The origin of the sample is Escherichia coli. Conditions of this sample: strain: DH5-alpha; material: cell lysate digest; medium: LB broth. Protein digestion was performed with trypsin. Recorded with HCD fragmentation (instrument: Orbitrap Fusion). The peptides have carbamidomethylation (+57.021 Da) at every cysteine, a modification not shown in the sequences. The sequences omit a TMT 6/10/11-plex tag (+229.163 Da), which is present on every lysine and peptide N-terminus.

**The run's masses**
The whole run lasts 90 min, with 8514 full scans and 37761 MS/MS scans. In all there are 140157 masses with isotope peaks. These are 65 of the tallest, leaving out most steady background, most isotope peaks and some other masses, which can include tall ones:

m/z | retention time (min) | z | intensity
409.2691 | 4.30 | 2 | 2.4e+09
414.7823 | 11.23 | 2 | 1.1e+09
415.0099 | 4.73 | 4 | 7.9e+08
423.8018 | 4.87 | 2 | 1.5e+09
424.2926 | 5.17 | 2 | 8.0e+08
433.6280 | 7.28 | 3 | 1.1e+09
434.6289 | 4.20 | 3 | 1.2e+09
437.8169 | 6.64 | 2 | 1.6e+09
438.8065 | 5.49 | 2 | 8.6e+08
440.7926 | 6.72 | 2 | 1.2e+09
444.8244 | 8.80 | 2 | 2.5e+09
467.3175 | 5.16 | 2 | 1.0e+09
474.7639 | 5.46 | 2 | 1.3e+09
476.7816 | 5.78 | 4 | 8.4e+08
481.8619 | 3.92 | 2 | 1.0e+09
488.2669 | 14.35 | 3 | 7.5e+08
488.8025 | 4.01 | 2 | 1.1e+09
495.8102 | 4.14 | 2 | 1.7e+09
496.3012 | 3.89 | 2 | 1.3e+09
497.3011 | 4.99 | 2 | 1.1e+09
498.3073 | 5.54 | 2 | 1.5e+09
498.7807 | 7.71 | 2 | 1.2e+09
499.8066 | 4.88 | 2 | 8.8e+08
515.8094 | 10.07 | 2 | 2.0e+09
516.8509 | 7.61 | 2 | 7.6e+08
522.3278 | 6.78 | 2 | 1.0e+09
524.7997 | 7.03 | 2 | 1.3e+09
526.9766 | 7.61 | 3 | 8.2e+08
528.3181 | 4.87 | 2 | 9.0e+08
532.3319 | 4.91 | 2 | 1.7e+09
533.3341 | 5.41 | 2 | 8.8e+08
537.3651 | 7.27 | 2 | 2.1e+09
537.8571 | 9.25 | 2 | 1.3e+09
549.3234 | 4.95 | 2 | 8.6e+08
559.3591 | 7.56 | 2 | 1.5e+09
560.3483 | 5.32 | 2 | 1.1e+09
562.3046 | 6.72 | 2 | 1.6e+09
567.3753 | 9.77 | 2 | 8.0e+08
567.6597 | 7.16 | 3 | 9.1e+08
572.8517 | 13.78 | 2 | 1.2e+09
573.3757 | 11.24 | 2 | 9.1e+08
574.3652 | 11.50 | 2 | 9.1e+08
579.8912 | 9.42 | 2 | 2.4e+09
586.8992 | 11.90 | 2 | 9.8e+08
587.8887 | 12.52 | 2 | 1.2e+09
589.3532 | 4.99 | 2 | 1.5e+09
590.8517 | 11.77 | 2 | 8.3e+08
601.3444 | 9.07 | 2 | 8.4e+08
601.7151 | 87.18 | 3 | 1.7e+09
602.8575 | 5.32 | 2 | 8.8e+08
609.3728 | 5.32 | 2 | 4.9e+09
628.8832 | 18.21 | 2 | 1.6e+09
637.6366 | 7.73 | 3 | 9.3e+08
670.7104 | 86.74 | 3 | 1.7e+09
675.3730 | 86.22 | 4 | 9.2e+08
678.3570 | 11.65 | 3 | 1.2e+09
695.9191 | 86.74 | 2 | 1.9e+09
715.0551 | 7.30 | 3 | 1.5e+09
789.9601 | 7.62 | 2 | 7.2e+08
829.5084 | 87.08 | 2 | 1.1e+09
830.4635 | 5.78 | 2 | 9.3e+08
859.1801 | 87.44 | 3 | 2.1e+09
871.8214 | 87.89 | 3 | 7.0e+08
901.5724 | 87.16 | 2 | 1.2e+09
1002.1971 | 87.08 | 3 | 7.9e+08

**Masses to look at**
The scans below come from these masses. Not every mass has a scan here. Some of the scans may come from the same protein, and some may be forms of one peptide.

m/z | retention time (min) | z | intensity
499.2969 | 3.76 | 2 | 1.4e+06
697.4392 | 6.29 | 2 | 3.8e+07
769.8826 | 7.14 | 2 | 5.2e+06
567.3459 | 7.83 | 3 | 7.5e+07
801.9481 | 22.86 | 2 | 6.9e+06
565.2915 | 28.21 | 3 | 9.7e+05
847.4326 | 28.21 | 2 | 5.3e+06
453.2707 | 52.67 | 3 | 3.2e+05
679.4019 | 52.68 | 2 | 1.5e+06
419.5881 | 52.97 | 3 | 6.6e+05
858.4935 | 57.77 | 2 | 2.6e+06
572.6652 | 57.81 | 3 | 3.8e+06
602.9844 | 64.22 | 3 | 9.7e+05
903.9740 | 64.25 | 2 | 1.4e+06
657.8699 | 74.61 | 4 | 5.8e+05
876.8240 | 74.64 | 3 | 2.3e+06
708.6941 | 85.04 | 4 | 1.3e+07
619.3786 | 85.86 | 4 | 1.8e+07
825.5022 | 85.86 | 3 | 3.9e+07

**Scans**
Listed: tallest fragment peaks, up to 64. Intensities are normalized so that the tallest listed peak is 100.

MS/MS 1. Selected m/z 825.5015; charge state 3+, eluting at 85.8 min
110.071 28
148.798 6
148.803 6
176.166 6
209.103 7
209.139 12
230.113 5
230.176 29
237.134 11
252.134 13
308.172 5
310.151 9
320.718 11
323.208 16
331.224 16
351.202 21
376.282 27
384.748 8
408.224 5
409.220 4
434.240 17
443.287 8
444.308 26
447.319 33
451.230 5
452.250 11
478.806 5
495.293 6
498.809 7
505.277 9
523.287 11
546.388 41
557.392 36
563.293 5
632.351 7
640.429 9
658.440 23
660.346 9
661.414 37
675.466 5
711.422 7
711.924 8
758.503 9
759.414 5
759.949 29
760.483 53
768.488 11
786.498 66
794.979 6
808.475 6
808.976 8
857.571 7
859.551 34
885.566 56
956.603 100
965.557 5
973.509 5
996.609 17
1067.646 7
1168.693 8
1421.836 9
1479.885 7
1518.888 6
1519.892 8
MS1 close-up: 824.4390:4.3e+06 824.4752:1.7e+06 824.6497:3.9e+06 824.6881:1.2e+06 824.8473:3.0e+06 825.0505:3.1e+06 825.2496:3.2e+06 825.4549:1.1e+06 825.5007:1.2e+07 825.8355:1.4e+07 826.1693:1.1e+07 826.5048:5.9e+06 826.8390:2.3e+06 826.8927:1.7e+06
Sequences that fit:
1. TLLTQVAPPGVTAHVVDVAK: 99%
From: PTS system mannose-specific EIIAB component (manX, P69799)
Fragment ions:
mz,ion
110.071,imm. H
209.103,int(AH)
209.139,int(HV-CO)
230.113,int(TQ)
237.134,int(HV)
252.134,int(PPG)
308.172,int(AHV)
310.151,int(TAH)
331.224,b1
351.202,int(PPGV)
376.282,y1
409.220,int(VTAH)
444.308,b2
447.319,y2
451.230,int(HVVD)
452.250,int(PPGVT)
498.809,y7(2+)
523.287,int(PPGVTA)
546.388,y3
557.392,b3
563.293,int(PGVTAH)
640.429,b4-H2O
658.440,b4
661.414,y4
711.422,y12(2+)
711.924,y12(2+) iso1
758.503,a5
759.949,y13(2+)
760.483,y5
768.488,b5-H2O
786.498,b5
808.475,b14(2+)
808.976,b14(2+) iso1
857.571,a6
859.551,y6
885.566,b6
956.603,b7
996.609,y7
1067.646,y8
1168.693,y9
1421.836,y12
1518.888,y13
1519.892,y13 iso1

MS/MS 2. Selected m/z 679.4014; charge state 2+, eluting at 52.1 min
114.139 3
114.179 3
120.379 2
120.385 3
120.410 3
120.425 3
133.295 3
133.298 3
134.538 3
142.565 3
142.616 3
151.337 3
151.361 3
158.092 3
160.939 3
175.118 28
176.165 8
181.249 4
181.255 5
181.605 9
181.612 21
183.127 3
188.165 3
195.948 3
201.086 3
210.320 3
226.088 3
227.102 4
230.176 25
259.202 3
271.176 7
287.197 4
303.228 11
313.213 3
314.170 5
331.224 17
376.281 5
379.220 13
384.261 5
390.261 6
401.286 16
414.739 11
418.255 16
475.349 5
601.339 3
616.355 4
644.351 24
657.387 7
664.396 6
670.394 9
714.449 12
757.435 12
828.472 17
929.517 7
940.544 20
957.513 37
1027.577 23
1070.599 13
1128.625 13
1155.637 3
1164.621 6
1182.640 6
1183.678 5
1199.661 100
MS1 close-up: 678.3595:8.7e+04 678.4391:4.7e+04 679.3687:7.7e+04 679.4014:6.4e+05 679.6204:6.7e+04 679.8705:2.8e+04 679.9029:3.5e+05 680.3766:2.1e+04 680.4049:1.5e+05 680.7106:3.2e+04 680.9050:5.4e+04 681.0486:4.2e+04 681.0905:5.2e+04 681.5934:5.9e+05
Sequences that fit:
1. TSPELAELLR: 99%
From: Uncharacterized protein YjbR (yjbR, P0AF51)
Fragment ions:
mz,ion
158.092,y1-NH3
175.118,y1
201.086,int(AE)
227.102,int(PE)
271.176,y2-NH3
303.228,a1
314.170,int(ELA)
331.224,b1
384.261,y3-NH3
390.261,a2
401.286,y3
418.255,b2
616.355,a4
644.351,b4
670.394,precursor-H2O(2+)
714.449,y6
757.435,b5
828.472,b6
929.517,a7
940.544,y8
957.513,b7
1027.577,y9
1070.599,b8
1183.678,b9

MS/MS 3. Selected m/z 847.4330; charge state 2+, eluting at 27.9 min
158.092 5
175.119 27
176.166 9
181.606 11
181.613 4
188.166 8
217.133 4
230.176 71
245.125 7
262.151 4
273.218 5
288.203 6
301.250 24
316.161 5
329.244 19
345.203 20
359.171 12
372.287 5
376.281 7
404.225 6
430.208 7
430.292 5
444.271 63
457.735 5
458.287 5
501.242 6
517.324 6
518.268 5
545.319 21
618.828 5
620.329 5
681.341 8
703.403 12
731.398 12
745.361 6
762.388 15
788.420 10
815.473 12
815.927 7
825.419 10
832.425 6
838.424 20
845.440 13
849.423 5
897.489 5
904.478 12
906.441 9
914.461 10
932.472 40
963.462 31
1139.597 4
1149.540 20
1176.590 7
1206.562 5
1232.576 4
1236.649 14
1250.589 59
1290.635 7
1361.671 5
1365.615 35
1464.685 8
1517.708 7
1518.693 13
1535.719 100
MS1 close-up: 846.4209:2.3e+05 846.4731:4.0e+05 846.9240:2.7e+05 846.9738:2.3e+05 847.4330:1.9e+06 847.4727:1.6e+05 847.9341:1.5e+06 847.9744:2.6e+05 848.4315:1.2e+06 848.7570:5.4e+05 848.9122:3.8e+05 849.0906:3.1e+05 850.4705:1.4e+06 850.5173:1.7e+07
Sequences that fit:
1. VDTWGGSPFNAASR: 99%
From: PTS system mannose-specific EIIAB component (manX, P69799)
Fragment ions:
mz,ion
158.092,y1-NH3
175.119,y1
245.125,y2-NH3
262.151,y2
301.250,a1
316.161,y3-NH3
329.244,b1
359.171,int(PFN)
404.225,y4
430.208,int(PFNA)
444.271,b2
501.242,y5-NH3
517.324,a3
518.268,y5
545.319,b3
703.403,a4
731.398,b4
745.361,y7-NH3
762.388,y7
788.420,b5
838.424,precursor-H2O(2+)
845.440,b6
849.423,y8
904.478,a7
906.441,y9
914.461,b7-H2O
932.472,b7
963.462,y10
1149.540,y11
1176.590,b9
1232.576,y12-H2O
1250.589,y12
1290.635,b10
1361.671,b11
1365.615,y13

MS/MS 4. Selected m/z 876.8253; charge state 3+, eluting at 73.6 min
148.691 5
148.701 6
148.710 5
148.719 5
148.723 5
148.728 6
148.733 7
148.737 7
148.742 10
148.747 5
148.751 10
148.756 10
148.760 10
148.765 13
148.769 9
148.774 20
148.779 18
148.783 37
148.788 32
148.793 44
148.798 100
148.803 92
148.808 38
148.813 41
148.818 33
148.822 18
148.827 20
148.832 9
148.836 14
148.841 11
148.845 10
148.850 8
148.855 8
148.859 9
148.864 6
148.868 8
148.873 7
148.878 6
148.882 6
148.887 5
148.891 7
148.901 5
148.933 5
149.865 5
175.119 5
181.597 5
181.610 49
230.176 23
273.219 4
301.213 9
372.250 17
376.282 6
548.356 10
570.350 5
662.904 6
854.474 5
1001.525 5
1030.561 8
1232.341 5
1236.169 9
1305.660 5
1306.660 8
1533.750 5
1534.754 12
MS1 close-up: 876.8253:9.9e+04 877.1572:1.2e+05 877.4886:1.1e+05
Sequences that fit:
1. AAPTPAKPMGPNDYMVIGLAR: 90%
From: PTS system mannose-specific EIIAB component (manX, P69799)
Fragment ions:
mz,ion
175.119,y1
273.219,a1
301.213,b1
372.250,b2
548.356,b7(2+)
570.350,b4
1305.660,y12
1306.660,y12 iso1
1533.750,y14

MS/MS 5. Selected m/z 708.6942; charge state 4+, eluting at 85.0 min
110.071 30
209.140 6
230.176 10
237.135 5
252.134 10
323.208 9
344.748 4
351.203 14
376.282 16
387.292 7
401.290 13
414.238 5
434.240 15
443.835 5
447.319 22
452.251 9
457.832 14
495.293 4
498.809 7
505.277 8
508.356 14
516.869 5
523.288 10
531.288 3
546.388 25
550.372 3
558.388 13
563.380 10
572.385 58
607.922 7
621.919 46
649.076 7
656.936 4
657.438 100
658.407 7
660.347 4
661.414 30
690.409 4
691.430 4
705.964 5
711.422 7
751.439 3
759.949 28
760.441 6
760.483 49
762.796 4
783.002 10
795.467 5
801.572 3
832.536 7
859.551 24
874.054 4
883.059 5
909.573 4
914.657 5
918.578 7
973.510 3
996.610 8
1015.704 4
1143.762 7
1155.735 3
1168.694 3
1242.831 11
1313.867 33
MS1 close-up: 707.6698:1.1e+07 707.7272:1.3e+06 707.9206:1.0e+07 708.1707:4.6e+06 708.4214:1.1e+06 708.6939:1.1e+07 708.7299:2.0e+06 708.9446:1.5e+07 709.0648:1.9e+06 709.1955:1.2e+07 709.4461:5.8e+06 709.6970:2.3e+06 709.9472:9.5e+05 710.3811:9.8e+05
Compared with scan 1, the neutral mass is about 357.27 Da heavier. The peaks in common include scan 1's y4, y5, y6, y7, y7(2+), y9, y12(2+) and y13(2+). Shifted by that mass: that scan's b2 to 801.572 (b3 here), b3 to 914.657 (b4 here), b4 to 1015.704 (b5 here), b5 to 1143.762 (b6 here), b6 to 1242.831 (b7 here).
Sequences that fit:
1. KTLLTQVAPPGVTAHVVDVAK: 99%
From: PTS system mannose-specific EIIAB component (manX, P69799)
Fragment ions:
mz,ion
110.071,imm. H
209.140,int(HV-CO)
237.135,int(HV)
252.134,int(PPG)
344.748,b2(2+)
376.282,y1
401.290,b3(2+)
447.319,y2
457.832,b4(2+)
498.809,y7(2+)
508.356,b5(2+)
546.388,y3
563.380,b6-H2O(2+)
572.385,b6(2+)
621.919,b7(2+)
657.438,b8(2+)
658.407,b15(3+)
661.414,y4
691.430,b16(3+)
705.964,b9(2+)
711.422,y12(2+)
751.439,y13-NH3(2+)
759.949,y13(2+)
760.483,y5
762.796,b18(3+)
783.002,b11(2+)
795.467,y14(2+)
801.572,b3
832.536,b12(2+)
859.551,y6
874.054,b13-H2O(2+)
883.059,b13(2+)
909.573,b14-H2O(2+)
914.657,b4
918.578,b14(2+)
996.610,y7
1015.704,b5
1143.762,b6
1168.694,y9
1242.831,b7
1313.867,b8

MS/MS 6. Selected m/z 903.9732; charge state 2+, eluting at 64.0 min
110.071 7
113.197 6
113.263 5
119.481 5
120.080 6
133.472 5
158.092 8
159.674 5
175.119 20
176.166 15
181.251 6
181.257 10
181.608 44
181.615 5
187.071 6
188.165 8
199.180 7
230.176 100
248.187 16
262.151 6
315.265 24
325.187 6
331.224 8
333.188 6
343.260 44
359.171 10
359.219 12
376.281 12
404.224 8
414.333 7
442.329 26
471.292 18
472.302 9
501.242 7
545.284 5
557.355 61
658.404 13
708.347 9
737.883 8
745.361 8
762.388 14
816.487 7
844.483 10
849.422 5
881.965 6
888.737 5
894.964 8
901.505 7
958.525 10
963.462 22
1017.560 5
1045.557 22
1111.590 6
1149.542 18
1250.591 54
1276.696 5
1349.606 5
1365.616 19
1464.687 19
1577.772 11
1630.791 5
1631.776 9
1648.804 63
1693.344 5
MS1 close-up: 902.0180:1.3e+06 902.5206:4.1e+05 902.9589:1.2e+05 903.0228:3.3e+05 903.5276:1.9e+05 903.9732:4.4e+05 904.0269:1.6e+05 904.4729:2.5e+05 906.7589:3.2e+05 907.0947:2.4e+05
Against scan 3, the neutral mass is about 113.08 Da heavier. Recurring here: scan 3's y2, y4, y7, y8, y10, y11, y12 and y13. Shifted by that mass: that scan's b1 to 442.329 (b2 here), b2 to 557.355 (b3 here), b3 to 658.404 (b4 here), b4 to 844.483 (b5 here), b5 to 901.505 (b6 here).
Sequences that fit:
1. LVDTWGGSPFNAASR: 99%
From: PTS system mannose-specific EIIAB component (manX, P69799)
Fragment ions:
mz,ion
120.080,imm. F
158.092,y1-NH3
175.119,y1
262.151,y2
333.188,y3
343.260,b1
359.171,int(PFN)
404.224,y4
414.333,a2
442.329,b2
501.242,y5-NH3
557.355,b3
658.404,b4
745.361,y7-NH3
762.388,y7
816.487,a5
844.483,b5
849.422,y8
894.964,precursor-H2O(2+)
901.505,b6
958.525,b7
963.462,y10
1017.560,a8
1045.557,b8
1149.542,y11
1250.591,y12
1365.616,y13
1464.687,y14

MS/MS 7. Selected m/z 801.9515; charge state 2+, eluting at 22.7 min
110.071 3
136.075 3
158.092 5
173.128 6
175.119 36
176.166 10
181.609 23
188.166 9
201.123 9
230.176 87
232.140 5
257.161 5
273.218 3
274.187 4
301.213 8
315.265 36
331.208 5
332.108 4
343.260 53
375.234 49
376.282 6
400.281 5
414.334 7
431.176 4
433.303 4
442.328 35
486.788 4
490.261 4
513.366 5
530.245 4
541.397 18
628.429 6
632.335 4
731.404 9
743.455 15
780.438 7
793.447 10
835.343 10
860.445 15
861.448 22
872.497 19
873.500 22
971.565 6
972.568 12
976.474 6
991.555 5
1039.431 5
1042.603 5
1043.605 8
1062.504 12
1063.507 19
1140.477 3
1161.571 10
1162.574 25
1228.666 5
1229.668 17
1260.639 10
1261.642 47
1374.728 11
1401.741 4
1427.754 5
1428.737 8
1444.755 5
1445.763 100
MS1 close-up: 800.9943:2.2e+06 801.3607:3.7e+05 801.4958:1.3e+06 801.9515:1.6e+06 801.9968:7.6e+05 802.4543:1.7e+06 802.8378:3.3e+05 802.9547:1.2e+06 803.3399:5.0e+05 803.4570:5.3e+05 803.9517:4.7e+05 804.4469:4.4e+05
Sequences that fit:
1. IVVSDEVAADTVR: 99%
From: PTS system mannose-specific EIIAB component (manX, P69799)
Fragment ions:
mz,ion
158.092,y1-NH3
173.128,int(TV-CO)
175.119,y1
201.123,int(TV)
257.161,y2-NH3
274.187,y2
315.265,a1
332.108,int(SDE)
343.260,b1
375.234,y3
414.334,a2
431.176,int(VSDE)
442.328,b2
490.261,y4
541.397,b3
628.429,b4
632.335,y6
731.404,y7
743.455,b5
793.447,precursor-NH3(2+)
860.445,y8
872.497,b6
971.565,b7
1042.603,b8
1062.504,y10
1161.571,y11
1228.666,b10
1260.639,y12

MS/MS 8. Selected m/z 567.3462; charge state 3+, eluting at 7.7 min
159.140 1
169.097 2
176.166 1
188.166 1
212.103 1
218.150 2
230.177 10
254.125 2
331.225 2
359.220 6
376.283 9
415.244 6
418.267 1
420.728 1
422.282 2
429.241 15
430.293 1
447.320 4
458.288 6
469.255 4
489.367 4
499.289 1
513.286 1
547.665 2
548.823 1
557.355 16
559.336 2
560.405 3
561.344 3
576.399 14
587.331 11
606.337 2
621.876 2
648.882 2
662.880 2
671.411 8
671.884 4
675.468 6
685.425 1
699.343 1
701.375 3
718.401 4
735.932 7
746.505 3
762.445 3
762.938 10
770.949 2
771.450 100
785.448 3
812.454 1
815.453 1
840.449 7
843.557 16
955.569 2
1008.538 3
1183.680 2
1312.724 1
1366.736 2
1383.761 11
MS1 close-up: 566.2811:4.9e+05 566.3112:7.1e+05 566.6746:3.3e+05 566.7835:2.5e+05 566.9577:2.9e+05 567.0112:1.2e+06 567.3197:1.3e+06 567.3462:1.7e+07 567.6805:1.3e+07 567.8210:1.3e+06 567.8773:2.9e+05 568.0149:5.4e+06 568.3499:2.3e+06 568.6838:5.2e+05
Sequences that fit:
1. EVENRPAVSLK: 99%
From: Uncharacterized protein YjbR (yjbR, P0AF51)
Fragment ions:
mz,ion
169.097,int(PA)
331.225,a1
359.220,b1
376.283,y1
420.728,b5-NH3(2+)
422.282,y6(2+)
429.241,b5(2+)
430.293,a2
458.288,b2
469.255,b6-NH3(2+)
489.367,y2
513.286,b7(2+)
557.355,y8(2+)
559.336,a3
561.344,precursor-H2O(3+)
576.399,y3
587.331,b3
606.337,b9(2+)
621.876,y9(2+)
662.880,b10(2+)
671.411,y10(2+)
675.468,y4
701.375,b4
746.505,y5
840.449,b5-NH3
843.557,y6
1008.538,b7-NH3

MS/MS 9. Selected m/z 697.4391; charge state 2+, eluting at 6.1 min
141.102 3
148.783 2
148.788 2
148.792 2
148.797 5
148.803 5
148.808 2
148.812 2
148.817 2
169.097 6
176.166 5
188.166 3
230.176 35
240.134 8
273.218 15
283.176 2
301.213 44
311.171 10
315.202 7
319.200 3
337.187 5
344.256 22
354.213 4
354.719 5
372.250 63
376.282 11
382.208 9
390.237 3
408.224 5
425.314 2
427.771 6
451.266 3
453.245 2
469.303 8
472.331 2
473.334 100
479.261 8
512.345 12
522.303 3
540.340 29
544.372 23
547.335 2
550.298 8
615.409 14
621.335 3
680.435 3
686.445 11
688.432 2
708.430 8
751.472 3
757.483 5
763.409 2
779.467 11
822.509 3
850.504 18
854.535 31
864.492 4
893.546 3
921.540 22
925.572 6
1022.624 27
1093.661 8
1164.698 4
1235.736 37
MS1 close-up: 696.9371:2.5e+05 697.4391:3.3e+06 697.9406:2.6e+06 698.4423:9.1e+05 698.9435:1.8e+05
Sequences that fit:
1. AAPAPAAAAPK: 99%
From: PTS system mannose-specific EIIAB component (manX, P69799)
Fragment ions:
mz,ion
141.102,int(AP-CO)
169.097,int(AP)
240.134,int(APA)
273.218,a1
301.213,b1
311.171,int(APAA)
337.187,int(APAP)
344.256,a2
372.250,b2
376.282,y1
408.224,int(PAPAA)
427.771,y7(2+)
469.303,b3
473.334,y2
512.345,a4
540.340,b4
544.372,y3
547.335,y10(2+)
615.409,y4
680.435,a6
686.445,y5
688.432,precursor-H2O(2+)
708.430,b6
751.472,a7
757.483,y6
779.467,b7
822.509,a8
850.504,b8
854.535,y7
893.546,a9
921.540,b9
925.572,y8
1022.624,y9
1093.661,y10

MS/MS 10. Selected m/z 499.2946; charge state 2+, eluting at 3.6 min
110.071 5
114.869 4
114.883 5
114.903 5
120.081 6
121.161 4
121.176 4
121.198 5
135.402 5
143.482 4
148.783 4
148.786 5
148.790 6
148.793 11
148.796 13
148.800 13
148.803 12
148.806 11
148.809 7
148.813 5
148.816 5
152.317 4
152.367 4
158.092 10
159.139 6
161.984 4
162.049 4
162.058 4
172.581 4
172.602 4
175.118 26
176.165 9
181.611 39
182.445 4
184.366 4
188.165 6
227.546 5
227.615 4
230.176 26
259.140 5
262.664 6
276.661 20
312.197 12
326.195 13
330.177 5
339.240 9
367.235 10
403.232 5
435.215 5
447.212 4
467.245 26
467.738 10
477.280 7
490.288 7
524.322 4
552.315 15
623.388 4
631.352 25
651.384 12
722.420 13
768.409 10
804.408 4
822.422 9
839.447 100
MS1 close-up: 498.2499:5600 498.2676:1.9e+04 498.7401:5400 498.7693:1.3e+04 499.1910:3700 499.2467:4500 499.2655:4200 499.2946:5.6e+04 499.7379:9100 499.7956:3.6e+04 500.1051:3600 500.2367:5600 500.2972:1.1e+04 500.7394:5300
Sequences that fit:
1. HGQVATR: 90%
From: PTS system mannose-specific EIIAB component (manX, P69799)
Fragment ions:
mz,ion
110.071,imm. H
158.092,y1-NH3
175.118,y1
259.140,y2-NH3
326.195,b4(2+)
330.177,y3-NH3
339.240,a1
367.235,b1
403.232,b6-H2O(2+)
490.288,precursor-H2O(2+)
524.322,a3
552.315,b3
623.388,a4
631.352,y6
651.384,b4
722.420,b5

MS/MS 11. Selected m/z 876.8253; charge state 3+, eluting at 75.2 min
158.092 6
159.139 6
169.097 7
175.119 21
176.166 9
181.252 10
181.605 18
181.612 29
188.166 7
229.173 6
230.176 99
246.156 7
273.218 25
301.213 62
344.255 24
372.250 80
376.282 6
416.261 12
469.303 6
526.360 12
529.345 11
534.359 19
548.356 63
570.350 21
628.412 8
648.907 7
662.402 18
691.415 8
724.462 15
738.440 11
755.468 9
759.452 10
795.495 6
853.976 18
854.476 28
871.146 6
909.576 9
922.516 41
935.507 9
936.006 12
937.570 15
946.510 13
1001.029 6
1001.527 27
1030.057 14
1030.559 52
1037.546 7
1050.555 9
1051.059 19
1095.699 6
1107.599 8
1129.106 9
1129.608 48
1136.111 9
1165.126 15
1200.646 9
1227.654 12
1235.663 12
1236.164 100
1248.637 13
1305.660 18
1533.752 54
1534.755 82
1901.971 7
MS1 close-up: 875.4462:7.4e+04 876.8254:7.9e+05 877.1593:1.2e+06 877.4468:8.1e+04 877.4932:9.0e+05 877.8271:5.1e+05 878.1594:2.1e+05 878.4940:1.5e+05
The same precursor as scan 4, but 2 min later. Shared peaks include scan 4's b1, b2, b4, b7(2+), y1, y12 and y14.
Sequences that fit:
1. AAPTPAKPMGPNDYMVIGLAR: 99%
From: PTS system mannose-specific EIIAB component (manX, P69799)
Fragment ions:
mz,ion
158.092,y1-NH3
169.097,int(AP)
175.119,y1
246.156,y2
301.213,b1
344.255,a2
372.250,b2
416.261,y4
469.303,b3
529.345,y5
548.356,b7(2+)
570.350,b4
628.412,y6
662.402,b9(2+)
738.440,b6
759.452,y7
853.976,b13(2+)
854.476,b13(2+) iso1
871.146,precursor-NH3(3+)
922.516,y8
935.507,b14(2+)
936.006,b14(2+) iso1
1001.029,b15(2+)
1030.057,y17(2+)
1037.546,y9
1050.555,b16(2+)
1051.059,b16(2+) iso1
1095.699,b7
1129.106,y19(2+)
1227.654,b20(2+)
1248.637,y11
1305.660,y12
1533.752,y14
1534.755,y14 iso1

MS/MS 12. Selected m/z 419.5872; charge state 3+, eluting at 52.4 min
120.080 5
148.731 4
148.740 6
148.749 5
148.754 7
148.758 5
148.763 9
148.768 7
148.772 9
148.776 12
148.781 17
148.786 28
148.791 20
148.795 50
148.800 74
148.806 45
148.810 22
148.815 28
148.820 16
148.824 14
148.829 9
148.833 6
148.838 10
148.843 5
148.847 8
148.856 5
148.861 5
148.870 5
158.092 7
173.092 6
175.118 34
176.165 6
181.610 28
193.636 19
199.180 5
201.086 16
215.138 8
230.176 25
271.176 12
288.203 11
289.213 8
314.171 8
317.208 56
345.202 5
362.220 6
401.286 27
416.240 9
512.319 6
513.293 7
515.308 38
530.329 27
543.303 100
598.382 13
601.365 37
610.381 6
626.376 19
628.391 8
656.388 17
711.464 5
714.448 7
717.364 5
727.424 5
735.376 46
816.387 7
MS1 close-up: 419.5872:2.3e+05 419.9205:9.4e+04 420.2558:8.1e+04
Against scan 2, this peptide measures about 101.05 Da lighter. The peaks in common include scan 2's y1, y3 and y6. Moved by the same mass: scan 2's b4 to 543.303 (b3 here), b5 to 656.388 (b4 here), b6 to 727.424 (b5 here).
Sequences that fit:
1. SPELAELLR: 99%
From: Uncharacterized protein YjbR (yjbR, P0AF51)
Fragment ions:
mz,ion
158.092,y1-NH3
175.118,y1
271.176,y2-NH3
288.203,y2
314.171,int(ELA)
401.286,y3
512.319,y4-H2O
530.329,y4
543.303,b3
601.365,y5
656.388,b4
714.448,y6
727.424,b5

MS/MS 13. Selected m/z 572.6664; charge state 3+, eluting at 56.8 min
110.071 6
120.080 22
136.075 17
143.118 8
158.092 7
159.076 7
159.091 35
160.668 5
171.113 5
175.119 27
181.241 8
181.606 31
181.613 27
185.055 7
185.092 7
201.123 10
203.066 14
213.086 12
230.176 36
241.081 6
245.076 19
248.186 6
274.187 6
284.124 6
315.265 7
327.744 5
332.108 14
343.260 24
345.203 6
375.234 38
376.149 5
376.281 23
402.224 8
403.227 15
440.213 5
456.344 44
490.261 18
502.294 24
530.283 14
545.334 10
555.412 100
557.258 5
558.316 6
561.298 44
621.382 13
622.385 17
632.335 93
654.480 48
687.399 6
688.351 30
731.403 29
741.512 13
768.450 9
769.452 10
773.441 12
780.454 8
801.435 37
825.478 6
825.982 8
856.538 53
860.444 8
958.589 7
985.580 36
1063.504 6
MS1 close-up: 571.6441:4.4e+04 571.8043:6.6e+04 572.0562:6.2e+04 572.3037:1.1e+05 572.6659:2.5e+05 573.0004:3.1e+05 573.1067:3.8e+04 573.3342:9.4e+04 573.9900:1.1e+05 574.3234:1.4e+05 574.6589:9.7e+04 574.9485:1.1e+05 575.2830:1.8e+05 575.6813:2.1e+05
Compared with scan 7, this peptide measures about 113.09 Da heavier. Recurring here: that scan's y1, y2, y3, y4, y6, y7 and y8. Shifted by that mass: that scan's b1 to 456.344 (b2 here), b2 to 555.412 (b3 here), b3 to 654.480 (b4 here), b4 to 741.512 (b5 here), b5 to 856.538 (b6 here).
Sequences that fit:
1. IIVVSDEVAADTVR: 99%
From: PTS system mannose-specific EIIAB component (manX, P69799)
Fragment ions:
mz,ion
143.118,int(VA-CO)
158.092,y1-NH3
171.113,int(VA)
175.119,y1
185.055,int(SD-H2O)
201.123,int(TV)
203.066,int(SD)
245.076,int(DE)
274.187,y2
332.108,int(SDE)
375.234,y3
456.344,b2
490.261,y4
555.412,b3
561.298,y5
632.335,y6
654.480,b4
731.403,y7
741.512,b5
856.538,b6
860.444,y8
985.580,b7

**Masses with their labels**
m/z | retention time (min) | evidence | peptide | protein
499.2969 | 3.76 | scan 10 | HGQVATR | manX
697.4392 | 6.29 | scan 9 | AAPAPAAAAPK | manX
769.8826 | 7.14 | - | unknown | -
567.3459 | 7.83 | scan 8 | EVENRPAVSLK | yjbR
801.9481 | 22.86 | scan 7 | IVVSDEVAADTVR | manX
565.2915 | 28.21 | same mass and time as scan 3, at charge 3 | VDTWGGSPFNAASR | manX
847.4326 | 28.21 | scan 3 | VDTWGGSPFNAASR | manX
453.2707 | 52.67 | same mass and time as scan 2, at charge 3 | TSPELAELLR | yjbR
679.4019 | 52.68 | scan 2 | TSPELAELLR | yjbR
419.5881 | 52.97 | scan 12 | SPELAELLR | yjbR
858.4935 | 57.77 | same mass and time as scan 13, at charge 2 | IIVVSDEVAADTVR | manX
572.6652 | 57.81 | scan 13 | IIVVSDEVAADTVR | manX
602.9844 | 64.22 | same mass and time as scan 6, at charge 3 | LVDTWGGSPFNAASR | manX
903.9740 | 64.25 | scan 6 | LVDTWGGSPFNAASR | manX
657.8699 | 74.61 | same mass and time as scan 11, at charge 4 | AAPTPAKPMGPNDYMVIGLAR | manX
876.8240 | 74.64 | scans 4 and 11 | AAPTPAKPMGPNDYMVIGLAR | manX
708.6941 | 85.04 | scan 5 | KTLLTQVAPPGVTAHVVDVAK | manX
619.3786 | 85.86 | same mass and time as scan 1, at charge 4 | TLLTQVAPPGVTAHVVDVAK | manX
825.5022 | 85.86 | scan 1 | TLLTQVAPPGVTAHVVDVAK | manX

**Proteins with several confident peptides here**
- Scans 1, 3, 4, 5, 6, 7, 9, 10, 11 and 13: 9 peptides of PTS system mannose-specific EIIAB component (manX, P69799). These scans cover residues 65-79, 137-168, 175-181 and 191-225 of its 323 residues.
- Scans 2, 8 and 12: 3 peptides of Uncharacterized protein YjbR (yjbR, P0AF51). These scans cover residues 41-61 of its 118 residues.